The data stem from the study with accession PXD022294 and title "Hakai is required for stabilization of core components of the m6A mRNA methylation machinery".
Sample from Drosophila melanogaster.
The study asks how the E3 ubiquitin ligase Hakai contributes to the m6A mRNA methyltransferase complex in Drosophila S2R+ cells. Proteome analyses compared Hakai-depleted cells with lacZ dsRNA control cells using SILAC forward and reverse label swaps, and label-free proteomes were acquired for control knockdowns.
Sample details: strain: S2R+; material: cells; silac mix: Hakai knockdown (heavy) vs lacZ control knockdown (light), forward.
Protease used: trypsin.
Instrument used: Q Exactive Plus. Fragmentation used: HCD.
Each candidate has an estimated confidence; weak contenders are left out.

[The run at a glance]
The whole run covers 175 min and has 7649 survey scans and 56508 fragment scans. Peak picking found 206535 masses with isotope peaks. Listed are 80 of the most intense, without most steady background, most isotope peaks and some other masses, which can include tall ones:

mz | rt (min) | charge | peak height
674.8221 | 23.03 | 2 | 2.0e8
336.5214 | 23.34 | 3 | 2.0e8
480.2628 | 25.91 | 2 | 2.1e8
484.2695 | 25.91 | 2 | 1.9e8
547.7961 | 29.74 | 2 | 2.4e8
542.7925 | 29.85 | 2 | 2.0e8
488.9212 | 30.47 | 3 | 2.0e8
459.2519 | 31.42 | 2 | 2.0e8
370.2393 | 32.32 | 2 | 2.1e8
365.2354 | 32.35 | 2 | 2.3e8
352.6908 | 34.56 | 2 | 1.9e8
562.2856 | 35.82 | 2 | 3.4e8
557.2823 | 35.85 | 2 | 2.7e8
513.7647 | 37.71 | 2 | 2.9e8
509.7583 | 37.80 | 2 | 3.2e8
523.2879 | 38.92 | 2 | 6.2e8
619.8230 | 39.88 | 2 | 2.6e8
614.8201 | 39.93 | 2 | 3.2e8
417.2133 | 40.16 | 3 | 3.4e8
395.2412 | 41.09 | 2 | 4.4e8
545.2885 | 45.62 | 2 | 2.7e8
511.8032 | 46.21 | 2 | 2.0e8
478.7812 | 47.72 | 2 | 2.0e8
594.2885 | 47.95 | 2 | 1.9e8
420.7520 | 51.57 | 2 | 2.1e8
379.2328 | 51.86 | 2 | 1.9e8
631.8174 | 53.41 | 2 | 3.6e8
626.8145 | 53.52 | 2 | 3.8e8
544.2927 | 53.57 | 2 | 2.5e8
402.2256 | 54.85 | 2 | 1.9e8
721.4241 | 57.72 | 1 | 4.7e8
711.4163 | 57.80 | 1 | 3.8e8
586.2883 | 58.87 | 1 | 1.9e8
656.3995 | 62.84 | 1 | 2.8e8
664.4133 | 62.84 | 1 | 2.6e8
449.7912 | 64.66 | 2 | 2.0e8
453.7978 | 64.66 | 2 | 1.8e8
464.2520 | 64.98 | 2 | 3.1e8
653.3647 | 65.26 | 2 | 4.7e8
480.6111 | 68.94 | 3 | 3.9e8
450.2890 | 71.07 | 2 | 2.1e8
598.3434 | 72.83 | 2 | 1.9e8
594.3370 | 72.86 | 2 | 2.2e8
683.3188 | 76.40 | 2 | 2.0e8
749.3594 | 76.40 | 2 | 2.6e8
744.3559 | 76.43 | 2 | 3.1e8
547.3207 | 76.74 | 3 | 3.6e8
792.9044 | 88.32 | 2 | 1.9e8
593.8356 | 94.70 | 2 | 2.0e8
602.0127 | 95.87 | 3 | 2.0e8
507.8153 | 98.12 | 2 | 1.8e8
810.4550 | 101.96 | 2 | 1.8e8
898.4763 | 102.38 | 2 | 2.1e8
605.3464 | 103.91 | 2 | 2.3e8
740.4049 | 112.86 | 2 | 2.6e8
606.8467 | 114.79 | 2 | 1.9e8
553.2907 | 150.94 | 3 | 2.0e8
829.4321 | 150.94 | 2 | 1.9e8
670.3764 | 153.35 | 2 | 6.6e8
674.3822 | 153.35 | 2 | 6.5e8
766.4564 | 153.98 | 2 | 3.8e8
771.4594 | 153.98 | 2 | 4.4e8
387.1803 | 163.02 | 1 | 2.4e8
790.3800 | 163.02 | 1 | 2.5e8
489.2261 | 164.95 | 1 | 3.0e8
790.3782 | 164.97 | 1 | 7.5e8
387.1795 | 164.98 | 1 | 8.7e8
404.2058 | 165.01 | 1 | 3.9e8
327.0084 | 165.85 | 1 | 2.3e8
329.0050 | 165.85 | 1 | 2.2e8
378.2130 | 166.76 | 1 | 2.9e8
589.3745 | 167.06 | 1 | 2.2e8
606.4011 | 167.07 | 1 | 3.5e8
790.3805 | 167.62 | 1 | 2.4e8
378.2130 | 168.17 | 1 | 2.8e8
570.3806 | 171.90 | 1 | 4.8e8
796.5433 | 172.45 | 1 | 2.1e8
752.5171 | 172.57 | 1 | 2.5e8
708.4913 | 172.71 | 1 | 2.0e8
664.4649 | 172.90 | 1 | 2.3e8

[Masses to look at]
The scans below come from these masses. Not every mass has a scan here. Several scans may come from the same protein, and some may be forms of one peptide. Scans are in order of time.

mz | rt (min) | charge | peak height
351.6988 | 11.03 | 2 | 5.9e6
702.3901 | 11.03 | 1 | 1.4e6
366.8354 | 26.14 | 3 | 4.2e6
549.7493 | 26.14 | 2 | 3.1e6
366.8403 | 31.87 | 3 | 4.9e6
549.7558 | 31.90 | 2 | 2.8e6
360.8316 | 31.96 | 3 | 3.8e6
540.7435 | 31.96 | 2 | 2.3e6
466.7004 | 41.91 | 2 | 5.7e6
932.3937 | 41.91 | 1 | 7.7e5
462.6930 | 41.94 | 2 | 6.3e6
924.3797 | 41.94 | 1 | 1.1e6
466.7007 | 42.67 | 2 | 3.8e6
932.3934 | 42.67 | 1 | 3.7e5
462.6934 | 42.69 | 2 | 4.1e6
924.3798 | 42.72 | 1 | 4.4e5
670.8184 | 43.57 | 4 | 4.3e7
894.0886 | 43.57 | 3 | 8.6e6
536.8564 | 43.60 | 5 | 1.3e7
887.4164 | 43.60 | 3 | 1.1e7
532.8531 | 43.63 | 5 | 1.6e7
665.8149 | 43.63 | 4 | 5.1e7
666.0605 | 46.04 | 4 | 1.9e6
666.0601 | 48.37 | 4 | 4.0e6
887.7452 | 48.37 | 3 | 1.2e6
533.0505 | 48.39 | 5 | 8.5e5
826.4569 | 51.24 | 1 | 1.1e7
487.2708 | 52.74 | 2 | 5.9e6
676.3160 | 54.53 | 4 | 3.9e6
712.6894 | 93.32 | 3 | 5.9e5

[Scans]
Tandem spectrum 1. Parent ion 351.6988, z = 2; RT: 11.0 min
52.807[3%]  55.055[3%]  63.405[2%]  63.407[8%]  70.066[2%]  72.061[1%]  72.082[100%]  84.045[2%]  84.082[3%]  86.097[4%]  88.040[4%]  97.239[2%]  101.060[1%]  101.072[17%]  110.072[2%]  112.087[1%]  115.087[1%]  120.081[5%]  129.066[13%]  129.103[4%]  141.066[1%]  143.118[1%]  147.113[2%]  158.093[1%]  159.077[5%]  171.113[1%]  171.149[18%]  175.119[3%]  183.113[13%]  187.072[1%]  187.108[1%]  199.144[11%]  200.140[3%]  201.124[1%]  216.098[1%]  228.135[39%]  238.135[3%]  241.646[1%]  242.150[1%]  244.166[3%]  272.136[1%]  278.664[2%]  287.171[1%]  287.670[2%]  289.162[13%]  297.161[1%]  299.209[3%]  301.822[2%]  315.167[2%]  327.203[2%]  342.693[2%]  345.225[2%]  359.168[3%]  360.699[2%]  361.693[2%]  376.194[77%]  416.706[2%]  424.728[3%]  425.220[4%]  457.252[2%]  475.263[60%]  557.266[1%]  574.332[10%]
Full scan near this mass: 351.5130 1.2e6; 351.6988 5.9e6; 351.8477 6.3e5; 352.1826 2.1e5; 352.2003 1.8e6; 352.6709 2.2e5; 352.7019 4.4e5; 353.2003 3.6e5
Proposed peptide: GAVVSGGR 98%
Labelled peaks: 72.082 [imm(V)], 101.072 [a2], 112.087 [imm(R-17)], 129.066 [b2], 143.118 [internal AV-28], 158.093 [y1-17], 171.113 [internal AV], 171.149 [internal VV-28], 175.119 [y1], 187.108 [internal VS], 199.144 [internal VV], 200.140 [a3], 228.135 [b3], 238.135 [y5^2+], 272.136 [y3-17], 278.664 [y6-18^2+], 287.670 [y6^2+], 289.162 [y3], 299.209 [a4], 327.203 [b4], 342.693 [p-18^2+], 359.168 [y4-17], 376.194 [y4], 457.252 [y5-18], 475.263 [y5], 574.332 [y6]

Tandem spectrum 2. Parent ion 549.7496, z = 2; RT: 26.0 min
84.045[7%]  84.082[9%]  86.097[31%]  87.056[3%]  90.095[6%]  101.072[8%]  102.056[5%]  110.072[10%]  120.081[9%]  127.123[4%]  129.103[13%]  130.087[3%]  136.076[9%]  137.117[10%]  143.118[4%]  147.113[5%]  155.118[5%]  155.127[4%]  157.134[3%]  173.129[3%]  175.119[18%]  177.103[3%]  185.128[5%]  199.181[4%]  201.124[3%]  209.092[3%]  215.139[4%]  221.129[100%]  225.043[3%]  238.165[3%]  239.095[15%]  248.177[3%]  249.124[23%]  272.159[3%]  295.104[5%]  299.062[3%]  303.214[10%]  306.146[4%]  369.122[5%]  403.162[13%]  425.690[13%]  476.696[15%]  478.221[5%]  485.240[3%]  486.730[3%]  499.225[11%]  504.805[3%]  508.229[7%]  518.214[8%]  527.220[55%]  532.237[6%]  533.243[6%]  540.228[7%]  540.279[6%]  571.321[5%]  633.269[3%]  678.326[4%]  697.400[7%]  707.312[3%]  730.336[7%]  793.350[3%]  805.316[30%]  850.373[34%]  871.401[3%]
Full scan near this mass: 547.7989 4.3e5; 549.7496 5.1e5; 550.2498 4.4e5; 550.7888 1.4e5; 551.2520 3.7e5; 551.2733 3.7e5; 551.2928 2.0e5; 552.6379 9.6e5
Proposed peptide: TFGDC(nem)EK(+8)R(+10) 90%
Labelled peaks: 120.081 [imm(F)], 185.128 [y1], 221.129 [a2], 249.124 [b2], 306.146 [b3], 403.162 [b4-18], 425.690 [y6^2+], 499.225 [y7^2+], 678.326 [y4], 793.350 [y5], 850.373 [y6]

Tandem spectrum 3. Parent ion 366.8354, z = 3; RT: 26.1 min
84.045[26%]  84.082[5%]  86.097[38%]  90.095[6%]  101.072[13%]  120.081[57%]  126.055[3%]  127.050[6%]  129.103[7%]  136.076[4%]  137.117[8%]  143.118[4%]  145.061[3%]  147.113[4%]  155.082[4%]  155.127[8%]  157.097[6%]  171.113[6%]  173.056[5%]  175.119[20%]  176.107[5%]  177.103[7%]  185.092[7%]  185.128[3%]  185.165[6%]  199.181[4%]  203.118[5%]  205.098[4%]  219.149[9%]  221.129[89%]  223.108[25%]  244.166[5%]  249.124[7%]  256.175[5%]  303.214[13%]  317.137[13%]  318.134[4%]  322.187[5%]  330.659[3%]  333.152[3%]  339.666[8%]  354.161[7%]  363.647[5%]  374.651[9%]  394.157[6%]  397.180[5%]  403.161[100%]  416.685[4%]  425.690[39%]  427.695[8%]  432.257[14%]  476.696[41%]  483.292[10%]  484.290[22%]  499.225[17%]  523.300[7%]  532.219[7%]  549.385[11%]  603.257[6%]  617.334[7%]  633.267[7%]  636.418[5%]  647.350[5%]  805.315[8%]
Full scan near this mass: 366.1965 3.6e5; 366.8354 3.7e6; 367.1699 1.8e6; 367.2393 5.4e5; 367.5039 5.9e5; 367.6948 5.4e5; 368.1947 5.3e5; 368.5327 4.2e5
Same neutral mass as scan 2, in a different charge state and at about the same time. Recurring here: that scan's b2, y1, y6^2+ and y7^2+.
Proposed peptide: TFGDC(nem)EK(+8)R(+10) 80%
Labelled peaks: 120.081 [imm(F)], 185.128 [y1], 221.129 [a2], 249.124 [b2], 330.659 [y4-18^2+], 333.152 [y7^3+], 339.666 [y4^2+], 397.180 [y5^2+], 403.161 [b4-18], 416.685 [y6-18^2+], 425.690 [y6^2+], 432.257 [y3-18], 499.225 [y7^2+]

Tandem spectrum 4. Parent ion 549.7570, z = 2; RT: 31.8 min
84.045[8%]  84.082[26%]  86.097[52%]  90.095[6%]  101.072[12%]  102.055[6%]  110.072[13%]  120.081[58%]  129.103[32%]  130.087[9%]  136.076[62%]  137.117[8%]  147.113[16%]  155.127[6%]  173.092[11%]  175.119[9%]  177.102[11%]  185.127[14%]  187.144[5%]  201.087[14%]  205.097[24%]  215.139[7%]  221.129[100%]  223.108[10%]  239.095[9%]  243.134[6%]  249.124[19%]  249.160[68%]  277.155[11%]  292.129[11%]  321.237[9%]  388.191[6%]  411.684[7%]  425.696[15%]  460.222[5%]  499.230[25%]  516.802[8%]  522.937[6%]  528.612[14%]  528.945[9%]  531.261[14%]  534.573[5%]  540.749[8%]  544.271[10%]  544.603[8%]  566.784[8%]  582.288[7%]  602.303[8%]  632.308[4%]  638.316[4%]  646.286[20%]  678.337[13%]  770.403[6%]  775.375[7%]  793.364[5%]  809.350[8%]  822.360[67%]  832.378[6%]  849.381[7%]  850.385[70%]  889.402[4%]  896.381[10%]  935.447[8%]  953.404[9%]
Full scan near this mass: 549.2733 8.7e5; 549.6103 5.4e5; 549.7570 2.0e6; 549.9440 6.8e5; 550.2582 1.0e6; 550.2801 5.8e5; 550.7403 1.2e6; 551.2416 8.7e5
Same precursor as scan 2, but 6 min later. The peaks in common include that scan's b2, y1, y4, y5, y6, y6^2+ and y7^2+.
Proposed peptide: TFGDC(nem)EK(+8)R(+10) 99%
Labelled peaks: 84.045 [imm(E-18)], 102.055 [imm(E)], 120.081 [imm(F)], 185.127 [y1], 221.129 [a2], 249.124 [b2], 321.237 [y2], 425.696 [y6^2+], 499.230 [y7^2+], 540.749 [p-18^2+], 678.337 [y4], 793.364 [y5], 832.378 [y6-18], 850.385 [y6]

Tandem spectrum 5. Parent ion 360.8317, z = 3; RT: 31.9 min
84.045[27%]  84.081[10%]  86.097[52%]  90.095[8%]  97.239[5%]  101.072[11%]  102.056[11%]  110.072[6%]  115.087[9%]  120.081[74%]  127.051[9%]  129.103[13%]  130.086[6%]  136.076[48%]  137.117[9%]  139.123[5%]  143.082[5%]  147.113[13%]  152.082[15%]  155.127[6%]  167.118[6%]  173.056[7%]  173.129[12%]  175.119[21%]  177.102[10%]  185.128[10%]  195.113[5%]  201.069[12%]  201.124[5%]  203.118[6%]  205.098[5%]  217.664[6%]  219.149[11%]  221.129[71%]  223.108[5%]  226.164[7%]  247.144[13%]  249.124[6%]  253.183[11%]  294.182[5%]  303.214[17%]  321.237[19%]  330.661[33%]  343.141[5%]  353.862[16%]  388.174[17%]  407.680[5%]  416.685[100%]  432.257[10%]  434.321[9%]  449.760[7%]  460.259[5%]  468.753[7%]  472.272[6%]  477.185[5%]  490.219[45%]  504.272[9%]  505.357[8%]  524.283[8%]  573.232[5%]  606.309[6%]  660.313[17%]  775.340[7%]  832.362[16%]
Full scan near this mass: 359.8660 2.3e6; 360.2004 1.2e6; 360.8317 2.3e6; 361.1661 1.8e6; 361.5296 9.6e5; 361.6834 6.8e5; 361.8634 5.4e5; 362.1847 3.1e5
Compared with scan 2, the neutral mass is about 18.01 Da lighter. Recurring here: that scan's b2. Moved by the same mass, divided by the ion's charge: scan 2's y4 to 660.313, y5 to 775.340, y6 to 832.362, y6^2+ to 416.685, y7^2+ to 490.219.
Proposed peptide: TFGDC(nem)EKR 99%
Labelled peaks: 84.045 [imm(E-18)], 84.081 [imm(K-17)], 102.056 [imm(E)], 120.081 [imm(F)], 173.056 [internal GD], 175.119 [y1], 177.102 [internal FG-28], 205.098 [internal FG], 221.129 [a2], 249.124 [b2], 303.214 [y2], 330.661 [y4^2+], 388.174 [y5^2+], 407.680 [y6-18^2+], 416.685 [y6^2+], 432.257 [y3], 490.219 [y7^2+], 660.313 [y4], 775.340 [y5], 832.362 [y6]

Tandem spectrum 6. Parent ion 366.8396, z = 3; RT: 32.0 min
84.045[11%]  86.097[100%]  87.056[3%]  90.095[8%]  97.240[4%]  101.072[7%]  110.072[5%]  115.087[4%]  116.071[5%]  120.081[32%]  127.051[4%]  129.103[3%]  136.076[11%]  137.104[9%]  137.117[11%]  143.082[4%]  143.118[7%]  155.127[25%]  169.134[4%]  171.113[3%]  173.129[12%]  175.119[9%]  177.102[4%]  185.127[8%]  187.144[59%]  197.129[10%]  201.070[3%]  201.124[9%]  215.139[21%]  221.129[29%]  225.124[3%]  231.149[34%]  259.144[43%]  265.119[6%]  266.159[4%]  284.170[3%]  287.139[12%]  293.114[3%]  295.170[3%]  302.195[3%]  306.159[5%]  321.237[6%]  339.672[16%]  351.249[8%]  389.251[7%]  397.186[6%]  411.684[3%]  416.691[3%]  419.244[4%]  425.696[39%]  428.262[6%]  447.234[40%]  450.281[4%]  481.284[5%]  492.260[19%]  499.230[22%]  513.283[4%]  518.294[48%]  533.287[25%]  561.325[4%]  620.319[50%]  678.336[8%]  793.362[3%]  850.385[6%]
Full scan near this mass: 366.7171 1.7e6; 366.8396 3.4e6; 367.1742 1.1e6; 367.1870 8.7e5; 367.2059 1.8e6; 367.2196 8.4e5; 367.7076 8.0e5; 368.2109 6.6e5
Same neutral mass as scan 4, in a different charge state and at about the same time. The peaks in common include scan 4's y1, y2, y4, y5, y6, y6^2+ and y7^2+.
Proposed peptide: TFGDC(nem)EK(+8)R(+10) 99%
Labelled peaks: 84.045 [imm(E-18)], 120.081 [imm(F)], 185.127 [y1], 221.129 [a2], 321.237 [y2], 339.672 [y4^2+], 397.186 [y5^2+], 416.691 [y6-18^2+], 425.696 [y6^2+], 450.281 [y3], 499.230 [y7^2+], 678.336 [y4], 793.362 [y5], 850.385 [y6]

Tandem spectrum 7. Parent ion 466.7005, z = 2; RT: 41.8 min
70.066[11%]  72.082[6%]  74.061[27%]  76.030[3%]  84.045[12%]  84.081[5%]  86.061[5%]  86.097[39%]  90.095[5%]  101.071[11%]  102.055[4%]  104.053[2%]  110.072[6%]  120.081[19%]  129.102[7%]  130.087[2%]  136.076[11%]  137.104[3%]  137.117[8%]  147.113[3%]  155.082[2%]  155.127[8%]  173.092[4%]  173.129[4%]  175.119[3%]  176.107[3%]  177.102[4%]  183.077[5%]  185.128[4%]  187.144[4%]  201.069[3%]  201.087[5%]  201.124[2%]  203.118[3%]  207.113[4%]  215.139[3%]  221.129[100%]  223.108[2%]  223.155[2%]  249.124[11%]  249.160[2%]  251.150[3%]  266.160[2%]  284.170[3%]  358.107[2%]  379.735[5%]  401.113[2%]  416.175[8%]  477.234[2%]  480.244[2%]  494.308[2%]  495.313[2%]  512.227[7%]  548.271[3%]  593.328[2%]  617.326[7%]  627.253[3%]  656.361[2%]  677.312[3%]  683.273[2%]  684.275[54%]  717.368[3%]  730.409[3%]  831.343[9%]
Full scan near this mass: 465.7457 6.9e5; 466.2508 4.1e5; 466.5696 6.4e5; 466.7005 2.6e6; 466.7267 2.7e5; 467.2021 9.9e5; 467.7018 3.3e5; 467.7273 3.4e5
Against scan 5, this peptide measures about 148.09 Da lighter. Shared peaks include that scan's b2. Shifted by that mass: that scan's y2 to 155.127 (y1 here), y3 to 284.170 (y2 here), y4 to 512.227 (y3 here), y5 to 627.253 (y4 here), y6 to 684.275 (y5 here).
Proposed peptide: TFGDC(nem)EK(+8) 99%
Labelled peaks: 74.061 [a1], 84.045 [imm(E-18)], 102.055 [imm(E)], 120.081 [imm(F)], 137.117 [y1-18], 155.127 [y1], 221.129 [a2], 249.124 [b2], 266.160 [y2-18], 284.170 [y2], 358.107 [internal C(nem)E], 401.113 [internal GDC(nem)], 416.175 [y6^2+], 512.227 [y3], 627.253 [y4], 684.275 [y5], 831.343 [y6]

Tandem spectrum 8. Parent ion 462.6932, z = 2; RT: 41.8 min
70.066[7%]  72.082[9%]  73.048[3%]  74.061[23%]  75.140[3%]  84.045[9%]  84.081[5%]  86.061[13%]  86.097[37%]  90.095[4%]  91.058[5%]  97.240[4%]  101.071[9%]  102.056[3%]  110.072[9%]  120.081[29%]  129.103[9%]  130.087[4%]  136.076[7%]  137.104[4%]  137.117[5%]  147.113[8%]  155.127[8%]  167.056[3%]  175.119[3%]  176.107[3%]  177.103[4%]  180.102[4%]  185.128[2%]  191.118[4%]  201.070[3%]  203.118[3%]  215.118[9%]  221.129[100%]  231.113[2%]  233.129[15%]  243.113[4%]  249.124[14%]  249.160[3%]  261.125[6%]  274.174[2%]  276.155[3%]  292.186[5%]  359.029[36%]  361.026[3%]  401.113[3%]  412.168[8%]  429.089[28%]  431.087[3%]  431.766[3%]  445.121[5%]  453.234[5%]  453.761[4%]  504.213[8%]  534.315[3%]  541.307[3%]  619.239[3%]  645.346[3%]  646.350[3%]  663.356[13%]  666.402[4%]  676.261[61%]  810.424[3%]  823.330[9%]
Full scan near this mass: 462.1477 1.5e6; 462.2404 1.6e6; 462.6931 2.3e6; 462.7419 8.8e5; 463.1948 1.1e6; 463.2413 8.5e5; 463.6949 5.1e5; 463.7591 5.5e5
Relative to scan 7, this peptide measures about 8.01 Da lighter. The peaks in common include that scan's b2. Moved by the same mass: scan 7's y1 to 147.113, y2 to 276.155, y3 to 504.213, y4 to 619.239, y5 to 676.261.
Proposed peptide: TFGDC(nem)EK 99%
Labelled peaks: 74.061 [a1], 84.045 [imm(E-18)], 84.081 [imm(K-17)], 102.056 [imm(E)], 120.081 [imm(F)], 129.103 [y1-18], 130.087 [y1-17], 147.113 [y1], 221.129 [a2], 231.113 [b2-18], 249.124 [b2], 276.155 [y2], 401.113 [internal GDC(nem)], 412.168 [y6^2+], 504.213 [y3], 619.239 [y4], 676.261 [y5], 823.330 [y6]

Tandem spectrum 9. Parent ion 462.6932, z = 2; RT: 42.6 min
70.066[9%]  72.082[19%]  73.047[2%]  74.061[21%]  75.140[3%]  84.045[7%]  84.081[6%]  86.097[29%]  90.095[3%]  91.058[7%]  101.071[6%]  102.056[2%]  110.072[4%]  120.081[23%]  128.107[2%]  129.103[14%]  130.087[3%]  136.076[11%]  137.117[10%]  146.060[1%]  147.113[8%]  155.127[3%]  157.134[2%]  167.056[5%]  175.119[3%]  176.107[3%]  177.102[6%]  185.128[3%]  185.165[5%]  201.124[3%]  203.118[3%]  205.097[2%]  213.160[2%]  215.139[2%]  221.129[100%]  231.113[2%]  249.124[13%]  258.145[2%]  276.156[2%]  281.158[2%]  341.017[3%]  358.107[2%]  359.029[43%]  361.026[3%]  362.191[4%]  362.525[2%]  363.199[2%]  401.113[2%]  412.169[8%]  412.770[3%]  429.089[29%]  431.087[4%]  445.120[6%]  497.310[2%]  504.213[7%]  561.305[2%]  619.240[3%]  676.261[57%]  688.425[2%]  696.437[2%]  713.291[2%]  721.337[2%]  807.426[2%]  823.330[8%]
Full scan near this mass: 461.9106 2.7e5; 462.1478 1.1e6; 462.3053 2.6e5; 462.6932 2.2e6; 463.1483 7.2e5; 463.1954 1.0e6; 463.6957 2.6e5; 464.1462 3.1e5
The same precursor as scan 8. Recurring here: scan 8's b2, y1, y2, y3, y4, y5, y6 and y6^2+.
Proposed peptide: TFGDC(nem)EK 99%
Labelled peaks: 74.061 [a1], 84.045 [imm(E-18)], 84.081 [imm(K-17)], 102.056 [imm(E)], 120.081 [imm(F)], 129.103 [y1-18], 130.087 [y1-17], 147.113 [y1], 177.102 [internal FG-28], 205.097 [internal FG], 221.129 [a2], 231.113 [b2-18], 249.124 [b2], 258.145 [y2-18], 276.156 [y2], 358.107 [internal C(nem)E], 401.113 [internal GDC(nem)], 412.169 [y6^2+], 504.213 [y3], 619.240 [y4], 676.261 [y5], 823.330 [y6]

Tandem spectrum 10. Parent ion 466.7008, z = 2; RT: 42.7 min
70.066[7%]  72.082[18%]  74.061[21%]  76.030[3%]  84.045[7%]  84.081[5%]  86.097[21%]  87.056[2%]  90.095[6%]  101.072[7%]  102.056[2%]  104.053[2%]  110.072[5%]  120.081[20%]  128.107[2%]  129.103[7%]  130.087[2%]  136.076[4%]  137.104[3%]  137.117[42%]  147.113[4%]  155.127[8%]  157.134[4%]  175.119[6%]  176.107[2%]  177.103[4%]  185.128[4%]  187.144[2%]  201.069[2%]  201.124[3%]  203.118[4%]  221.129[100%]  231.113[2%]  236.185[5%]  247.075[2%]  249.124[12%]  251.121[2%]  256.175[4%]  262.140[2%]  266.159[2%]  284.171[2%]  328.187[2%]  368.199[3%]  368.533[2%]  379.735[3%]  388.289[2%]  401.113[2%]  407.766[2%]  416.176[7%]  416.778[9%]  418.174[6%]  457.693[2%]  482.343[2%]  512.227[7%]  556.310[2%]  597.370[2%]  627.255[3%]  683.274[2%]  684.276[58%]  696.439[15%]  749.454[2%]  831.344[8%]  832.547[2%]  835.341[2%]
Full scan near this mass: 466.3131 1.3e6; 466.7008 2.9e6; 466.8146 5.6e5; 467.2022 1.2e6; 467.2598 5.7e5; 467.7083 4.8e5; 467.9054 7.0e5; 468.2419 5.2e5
Same precursor as scan 7. Shared peaks include scan 7's b2, y1, y2, y3, y4, y5, y6 and y6^2+.
Proposed peptide: TFGDC(nem)EK(+8) 99%
Labelled peaks: 74.061 [a1], 84.045 [imm(E-18)], 102.056 [imm(E)], 120.081 [imm(F)], 137.117 [y1-18], 155.127 [y1], 221.129 [a2], 231.113 [b2-18], 249.124 [b2], 266.159 [y2-18], 284.171 [y2], 401.113 [internal GDC(nem)], 416.176 [y6^2+], 457.693 [p-18^2+], 512.227 [y3], 627.255 [y4], 684.276 [y5], 831.344 [y6]

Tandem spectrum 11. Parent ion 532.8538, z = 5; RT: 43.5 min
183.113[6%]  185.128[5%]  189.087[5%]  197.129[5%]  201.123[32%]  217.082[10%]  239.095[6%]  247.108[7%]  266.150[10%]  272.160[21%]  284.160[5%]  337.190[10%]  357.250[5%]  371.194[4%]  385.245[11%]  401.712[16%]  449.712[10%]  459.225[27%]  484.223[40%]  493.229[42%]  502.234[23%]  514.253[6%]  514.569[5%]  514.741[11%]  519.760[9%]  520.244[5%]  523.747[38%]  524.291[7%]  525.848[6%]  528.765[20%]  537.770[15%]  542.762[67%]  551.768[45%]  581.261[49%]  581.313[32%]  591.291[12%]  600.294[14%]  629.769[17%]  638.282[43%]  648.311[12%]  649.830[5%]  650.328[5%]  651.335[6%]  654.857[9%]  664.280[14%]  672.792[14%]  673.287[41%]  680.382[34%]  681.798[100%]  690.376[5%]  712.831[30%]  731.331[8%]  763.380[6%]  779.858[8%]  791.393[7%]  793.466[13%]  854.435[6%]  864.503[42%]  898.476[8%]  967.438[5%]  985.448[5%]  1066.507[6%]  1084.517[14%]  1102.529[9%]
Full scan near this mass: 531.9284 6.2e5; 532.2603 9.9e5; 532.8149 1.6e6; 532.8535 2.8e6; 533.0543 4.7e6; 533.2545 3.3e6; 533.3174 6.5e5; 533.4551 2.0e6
Proposed peptide: EVGNHLHESVPVSNDEDENRVER 99%
Labelled peaks: 189.087 [internal ES-28], 197.129 [internal VP], 201.123 [a2], 217.082 [internal ES], 266.150 [internal SVP-18], 284.160 [internal SVP], 337.190 [y5^2+], 401.712 [y6^2+], 449.712 [b8-18^2+], 459.225 [y7^2+], 493.229 [b9-18^2+], 502.234 [b9^2+], 514.741 [y8-18^2+], 520.244 [y13^3+], 523.747 [y8^2+], 542.762 [b10-18^2+], 551.768 [b10^2+], 581.261 [y9^2+], 591.291 [b11-18^2+], 600.294 [b11^2+], 629.769 [y10-17^2+], 638.282 [y10^2+], 649.830 [b12^2+], 650.328 [b6], 672.792 [y11-18^2+], 673.287 [y11-17^2+], 681.798 [y11^2+], 731.331 [y12^2+], 779.858 [y13^2+], 985.448 [b9-18], 1084.517 [b10-18], 1102.529 [b10]

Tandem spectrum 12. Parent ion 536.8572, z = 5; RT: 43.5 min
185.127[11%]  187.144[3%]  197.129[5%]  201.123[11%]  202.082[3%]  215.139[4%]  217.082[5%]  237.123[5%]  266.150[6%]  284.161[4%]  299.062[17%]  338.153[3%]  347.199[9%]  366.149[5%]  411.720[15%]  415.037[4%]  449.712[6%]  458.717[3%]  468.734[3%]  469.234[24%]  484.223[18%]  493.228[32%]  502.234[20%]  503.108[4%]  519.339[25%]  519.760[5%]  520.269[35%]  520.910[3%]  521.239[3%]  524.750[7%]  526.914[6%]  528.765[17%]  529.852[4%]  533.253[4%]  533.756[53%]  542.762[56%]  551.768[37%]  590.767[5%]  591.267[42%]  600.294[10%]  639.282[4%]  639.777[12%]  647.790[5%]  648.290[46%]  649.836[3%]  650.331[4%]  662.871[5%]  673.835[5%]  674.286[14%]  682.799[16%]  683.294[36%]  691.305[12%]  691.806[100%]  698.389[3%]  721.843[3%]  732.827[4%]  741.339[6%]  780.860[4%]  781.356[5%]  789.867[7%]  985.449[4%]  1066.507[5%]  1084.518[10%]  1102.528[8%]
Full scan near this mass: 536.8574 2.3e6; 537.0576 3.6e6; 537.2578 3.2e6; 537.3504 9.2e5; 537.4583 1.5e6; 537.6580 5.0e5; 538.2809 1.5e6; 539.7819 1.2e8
Against scan 11, this peptide measures about 20.02 Da heavier. The peaks in common include that scan's b6, b9^2+, b10, b10^2+ and b11^2+. Shifted by that mass, divided by the ion's charge: that scan's y5^2+ to 347.199, y6^2+ to 411.720, y7^2+ to 469.234, y8^2+ to 533.756, y9^2+ to 591.267.
Proposed peptide: EVGNHLHESVPVSNDEDENR(+10)VER(+10) 99%
Labelled peaks: 185.127 [y1], 197.129 [internal VP], 201.123 [a2], 202.082 [internal SN], 217.082 [internal ES], 266.150 [internal SVP-18], 284.161 [internal SVP], 347.199 [y5^2+], 411.720 [y6^2+], 449.712 [b8-18^2+], 458.717 [b8^2+], 469.234 [y7^2+], 493.228 [b9-18^2+], 502.234 [b9^2+], 524.750 [y8-18^2+], 526.914 [y13^3+], 533.253 [p-18^5+], 533.756 [y8^2+], 542.762 [b10-18^2+], 551.768 [b10^2+], 591.267 [y9^2+], 600.294 [b11^2+], 639.282 [y10-18^2+], 639.777 [y10-17^2+], 648.290 [y10^2+], 650.331 [b6], 682.799 [y11-18^2+], 683.294 [y11-17^2+], 691.806 [y11^2+], 732.827 [y12-17^2+], 741.339 [y12^2+], 780.860 [y13-18^2+], 781.356 [y13-17^2+], 789.867 [y13^2+], 985.449 [b9-18], 1066.507 [y8], 1084.518 [b10-18], 1102.528 [b10]

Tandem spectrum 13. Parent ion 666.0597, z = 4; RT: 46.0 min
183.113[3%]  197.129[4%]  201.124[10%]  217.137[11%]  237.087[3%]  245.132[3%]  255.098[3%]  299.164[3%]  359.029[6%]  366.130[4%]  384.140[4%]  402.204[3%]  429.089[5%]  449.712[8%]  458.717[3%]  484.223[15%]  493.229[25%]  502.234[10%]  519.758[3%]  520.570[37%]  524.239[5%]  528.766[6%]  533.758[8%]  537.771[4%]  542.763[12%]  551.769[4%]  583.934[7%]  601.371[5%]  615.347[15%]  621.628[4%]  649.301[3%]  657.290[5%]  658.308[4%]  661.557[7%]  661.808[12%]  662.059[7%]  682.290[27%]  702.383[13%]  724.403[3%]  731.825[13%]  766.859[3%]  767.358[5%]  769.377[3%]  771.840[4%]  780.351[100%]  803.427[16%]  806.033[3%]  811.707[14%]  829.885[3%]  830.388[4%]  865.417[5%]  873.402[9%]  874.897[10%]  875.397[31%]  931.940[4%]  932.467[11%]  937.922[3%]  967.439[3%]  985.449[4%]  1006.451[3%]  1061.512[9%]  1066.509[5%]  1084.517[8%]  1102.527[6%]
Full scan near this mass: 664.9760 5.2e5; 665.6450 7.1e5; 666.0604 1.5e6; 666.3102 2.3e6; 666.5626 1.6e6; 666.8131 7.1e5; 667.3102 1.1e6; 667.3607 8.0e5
Relative to scan 11, the neutral mass is about 0.98 Da heavier. Recurring here: that scan's b9^2+, b10 and b10^2+. Shifted by that mass, divided by the ion's charge: that scan's y6^2+ to 402.204, y8^2+ to 524.239, y11^2+ to 682.290, y12^2+ to 731.825, y13^2+ to 780.351.
Proposed peptide: EVGNHLHESVPVSNDEDEN(deam)RVER 80%
Labelled peaks: 197.129 [internal VP], 201.124 [a2], 402.204 [y6^2+], 449.712 [b8-18^2+], 458.717 [b8^2+], 493.229 [b9-18^2+], 502.234 [b9^2+], 520.570 [y13^3+], 524.239 [y8^2+], 542.763 [b10-18^2+], 551.769 [b10^2+], 661.557 [p-18^4+], 661.808 [p-17^4+], 662.059 [p-17^4+ M+1], 682.290 [y11^2+], 731.825 [y12^2+], 769.377 [b7-18], 771.840 [y13-17^2+], 780.351 [y13^2+], 811.707 [y21^3+], 829.885 [y14^2+], 830.388 [y14^2+ M+1], 873.402 [y15^2+], 937.922 [y16^2+], 985.449 [b9-18], 1006.451 [y17^2+], 1084.517 [b10-18], 1102.527 [b10]

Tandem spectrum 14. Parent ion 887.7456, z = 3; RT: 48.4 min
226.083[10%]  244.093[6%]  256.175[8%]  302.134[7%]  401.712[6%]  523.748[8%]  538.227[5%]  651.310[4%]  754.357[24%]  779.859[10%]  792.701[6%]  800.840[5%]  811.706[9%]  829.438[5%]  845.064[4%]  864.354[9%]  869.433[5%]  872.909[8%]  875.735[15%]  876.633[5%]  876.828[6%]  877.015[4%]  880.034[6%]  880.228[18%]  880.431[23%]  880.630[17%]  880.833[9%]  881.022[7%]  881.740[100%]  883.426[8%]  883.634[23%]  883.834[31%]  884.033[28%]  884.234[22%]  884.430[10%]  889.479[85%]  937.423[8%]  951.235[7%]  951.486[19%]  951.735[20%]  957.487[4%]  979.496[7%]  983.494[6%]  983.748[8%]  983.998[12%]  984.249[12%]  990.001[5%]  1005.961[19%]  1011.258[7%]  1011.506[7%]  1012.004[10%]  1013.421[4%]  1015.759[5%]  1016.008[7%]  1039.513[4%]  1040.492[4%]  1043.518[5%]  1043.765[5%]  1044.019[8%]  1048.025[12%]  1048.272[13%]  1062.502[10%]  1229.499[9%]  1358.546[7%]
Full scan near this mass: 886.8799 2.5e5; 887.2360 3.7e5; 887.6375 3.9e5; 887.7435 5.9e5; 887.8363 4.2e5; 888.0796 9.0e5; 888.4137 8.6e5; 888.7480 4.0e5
Relative to scan 11, the neutral mass is about 0.98 Da heavier. Recurring here: scan 11's y6^2+, y8^2+ and y13^2+. Shifted by that mass: scan 11's b6 to 651.310.
Proposed peptide: EVGN(deam)HLHESVPVSNDEDENRVER 85%
Labelled peaks: 401.712 [y6^2+], 523.748 [y8^2+], 538.227 [b5], 651.310 [b6], 779.859 [y13^2+], 792.701 [y20^3+], 811.706 [y21^3+], 881.740 [p-18^3+], 937.423 [y16^2+], 1005.961 [y17^2+], 1062.502 [y18^2+]

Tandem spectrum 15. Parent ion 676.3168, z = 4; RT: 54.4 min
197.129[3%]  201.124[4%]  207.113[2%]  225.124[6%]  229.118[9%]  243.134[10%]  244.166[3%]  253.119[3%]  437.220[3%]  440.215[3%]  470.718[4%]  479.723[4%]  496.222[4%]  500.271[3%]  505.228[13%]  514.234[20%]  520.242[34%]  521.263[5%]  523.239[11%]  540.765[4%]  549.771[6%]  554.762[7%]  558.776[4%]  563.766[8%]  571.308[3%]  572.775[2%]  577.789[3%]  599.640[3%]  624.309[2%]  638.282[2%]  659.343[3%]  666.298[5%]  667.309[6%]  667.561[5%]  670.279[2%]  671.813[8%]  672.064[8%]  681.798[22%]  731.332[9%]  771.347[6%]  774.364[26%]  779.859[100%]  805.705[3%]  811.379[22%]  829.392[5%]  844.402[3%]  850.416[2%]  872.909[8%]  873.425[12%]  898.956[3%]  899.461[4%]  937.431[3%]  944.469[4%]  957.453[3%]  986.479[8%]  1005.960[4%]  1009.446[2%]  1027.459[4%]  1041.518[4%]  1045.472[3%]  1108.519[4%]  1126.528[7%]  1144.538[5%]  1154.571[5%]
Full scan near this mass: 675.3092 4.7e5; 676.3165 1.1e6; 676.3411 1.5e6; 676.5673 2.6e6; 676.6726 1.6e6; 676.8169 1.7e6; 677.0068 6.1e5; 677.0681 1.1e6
Proposed peptide: no reliable match

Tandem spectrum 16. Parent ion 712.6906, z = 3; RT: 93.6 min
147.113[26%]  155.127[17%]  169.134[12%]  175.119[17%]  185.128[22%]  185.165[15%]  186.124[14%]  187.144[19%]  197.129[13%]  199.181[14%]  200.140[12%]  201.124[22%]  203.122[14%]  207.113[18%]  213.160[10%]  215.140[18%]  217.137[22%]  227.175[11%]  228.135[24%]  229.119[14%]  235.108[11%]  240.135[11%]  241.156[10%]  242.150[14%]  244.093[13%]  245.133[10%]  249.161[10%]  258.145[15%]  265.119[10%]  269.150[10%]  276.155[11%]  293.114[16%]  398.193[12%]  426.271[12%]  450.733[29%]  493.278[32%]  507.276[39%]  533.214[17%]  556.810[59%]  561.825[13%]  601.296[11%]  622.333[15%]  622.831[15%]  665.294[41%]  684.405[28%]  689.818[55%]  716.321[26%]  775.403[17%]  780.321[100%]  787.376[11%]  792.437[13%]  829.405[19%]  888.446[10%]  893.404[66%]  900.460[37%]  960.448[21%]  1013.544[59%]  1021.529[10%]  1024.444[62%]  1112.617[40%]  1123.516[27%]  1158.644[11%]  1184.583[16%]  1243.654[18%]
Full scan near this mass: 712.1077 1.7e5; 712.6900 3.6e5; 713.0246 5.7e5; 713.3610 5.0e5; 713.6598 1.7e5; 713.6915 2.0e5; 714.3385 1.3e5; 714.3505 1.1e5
Proposed peptide: GKYSHVDLIVMIDGM(ox)NAEK 99%
Labelled peaks: 147.113 [y1], 185.165 [internal IV-28], 186.124 [b2], 199.181 [internal LI-28], 201.124 [internal DL-28], 213.160 [internal IV], 217.137 [internal MI-28], 227.175 [internal LI], 229.119 [internal DL], 245.133 [internal MI], 258.145 [y2-18], 276.155 [y2], 450.733 [b8^2+], 507.276 [b9^2+], 556.810 [b10^2+], 601.296 [y6-64], 622.333 [b11^2+], 622.831 [b11^2+ M+1], 665.294 [y6], 716.321 [y7-64], 780.321 [y7], 787.376 [b7], 829.405 [b15-18^2+], 893.404 [y8], 900.460 [b8], 960.448 [y9-64], 1013.544 [b9], 1024.444 [y9], 1112.617 [b10], 1123.516 [y10], 1243.654 [b11]

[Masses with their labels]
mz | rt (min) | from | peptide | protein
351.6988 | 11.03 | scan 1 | GAVVSGGR | SerRS
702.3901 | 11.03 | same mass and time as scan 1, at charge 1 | GAVVSGGR | SerRS
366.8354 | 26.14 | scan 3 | TFGDC(nem)EK(+8)R(+10) (uncertain) | SerRS, if the peptide is right
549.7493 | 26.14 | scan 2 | TFGDC(nem)EK(+8)R(+10) | SerRS
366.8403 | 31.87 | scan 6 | TFGDC(nem)EK(+8)R(+10) | SerRS
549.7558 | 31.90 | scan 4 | TFGDC(nem)EK(+8)R(+10) | SerRS
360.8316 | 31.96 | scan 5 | TFGDC(nem)EKR | SerRS
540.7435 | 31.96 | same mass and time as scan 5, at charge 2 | TFGDC(nem)EKR | SerRS
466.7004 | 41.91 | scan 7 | TFGDC(nem)EK(+8) | SerRS
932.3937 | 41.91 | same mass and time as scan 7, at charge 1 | TFGDC(nem)EK(+8) | SerRS
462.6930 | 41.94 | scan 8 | TFGDC(nem)EK | SerRS
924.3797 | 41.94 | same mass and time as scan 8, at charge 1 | TFGDC(nem)EK | SerRS
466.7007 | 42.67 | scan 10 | TFGDC(nem)EK(+8) | SerRS
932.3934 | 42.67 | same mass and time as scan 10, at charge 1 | TFGDC(nem)EK(+8) | SerRS
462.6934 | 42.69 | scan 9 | TFGDC(nem)EK | SerRS
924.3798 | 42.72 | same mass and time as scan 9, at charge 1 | TFGDC(nem)EK | SerRS
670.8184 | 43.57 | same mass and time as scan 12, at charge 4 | EVGNHLHESVPVSNDEDENR(+10)VER(+10) | SerRS
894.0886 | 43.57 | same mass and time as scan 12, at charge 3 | EVGNHLHESVPVSNDEDENR(+10)VER(+10) | SerRS
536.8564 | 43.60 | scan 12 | EVGNHLHESVPVSNDEDENR(+10)VER(+10) | SerRS
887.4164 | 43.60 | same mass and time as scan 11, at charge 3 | EVGNHLHESVPVSNDEDENRVER | SerRS
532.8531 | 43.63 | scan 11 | EVGNHLHESVPVSNDEDENRVER | SerRS
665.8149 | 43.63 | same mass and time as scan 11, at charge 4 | EVGNHLHESVPVSNDEDENRVER | SerRS
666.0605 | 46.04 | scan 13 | EVGNHLHESVPVSNDEDEN(deam)RVER (uncertain) | SerRS, if the peptide is right
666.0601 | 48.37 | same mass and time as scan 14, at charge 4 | EVGN(deam)HLHESVPVSNDEDENRVER | SerRS
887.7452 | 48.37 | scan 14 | EVGN(deam)HLHESVPVSNDEDENRVER | SerRS
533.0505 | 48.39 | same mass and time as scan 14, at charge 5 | EVGN(deam)HLHESVPVSNDEDENRVER | SerRS
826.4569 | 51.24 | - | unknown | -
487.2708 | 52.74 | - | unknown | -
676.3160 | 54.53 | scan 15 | unknown | -
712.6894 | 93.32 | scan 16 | GKYSHVDLIVMIDGM(ox)NAEK | SerRS

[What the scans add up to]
- Scans 1, 2, 4, 5, 6, 7, 8, 9, 10, 11, 12, 14 and 16: 5 peptides of serine--tRNA ligase (SerRS, Q9VQL1). These scans cover residues 136-193 of its 501 residues. Scans 3 and 13 may belong here too.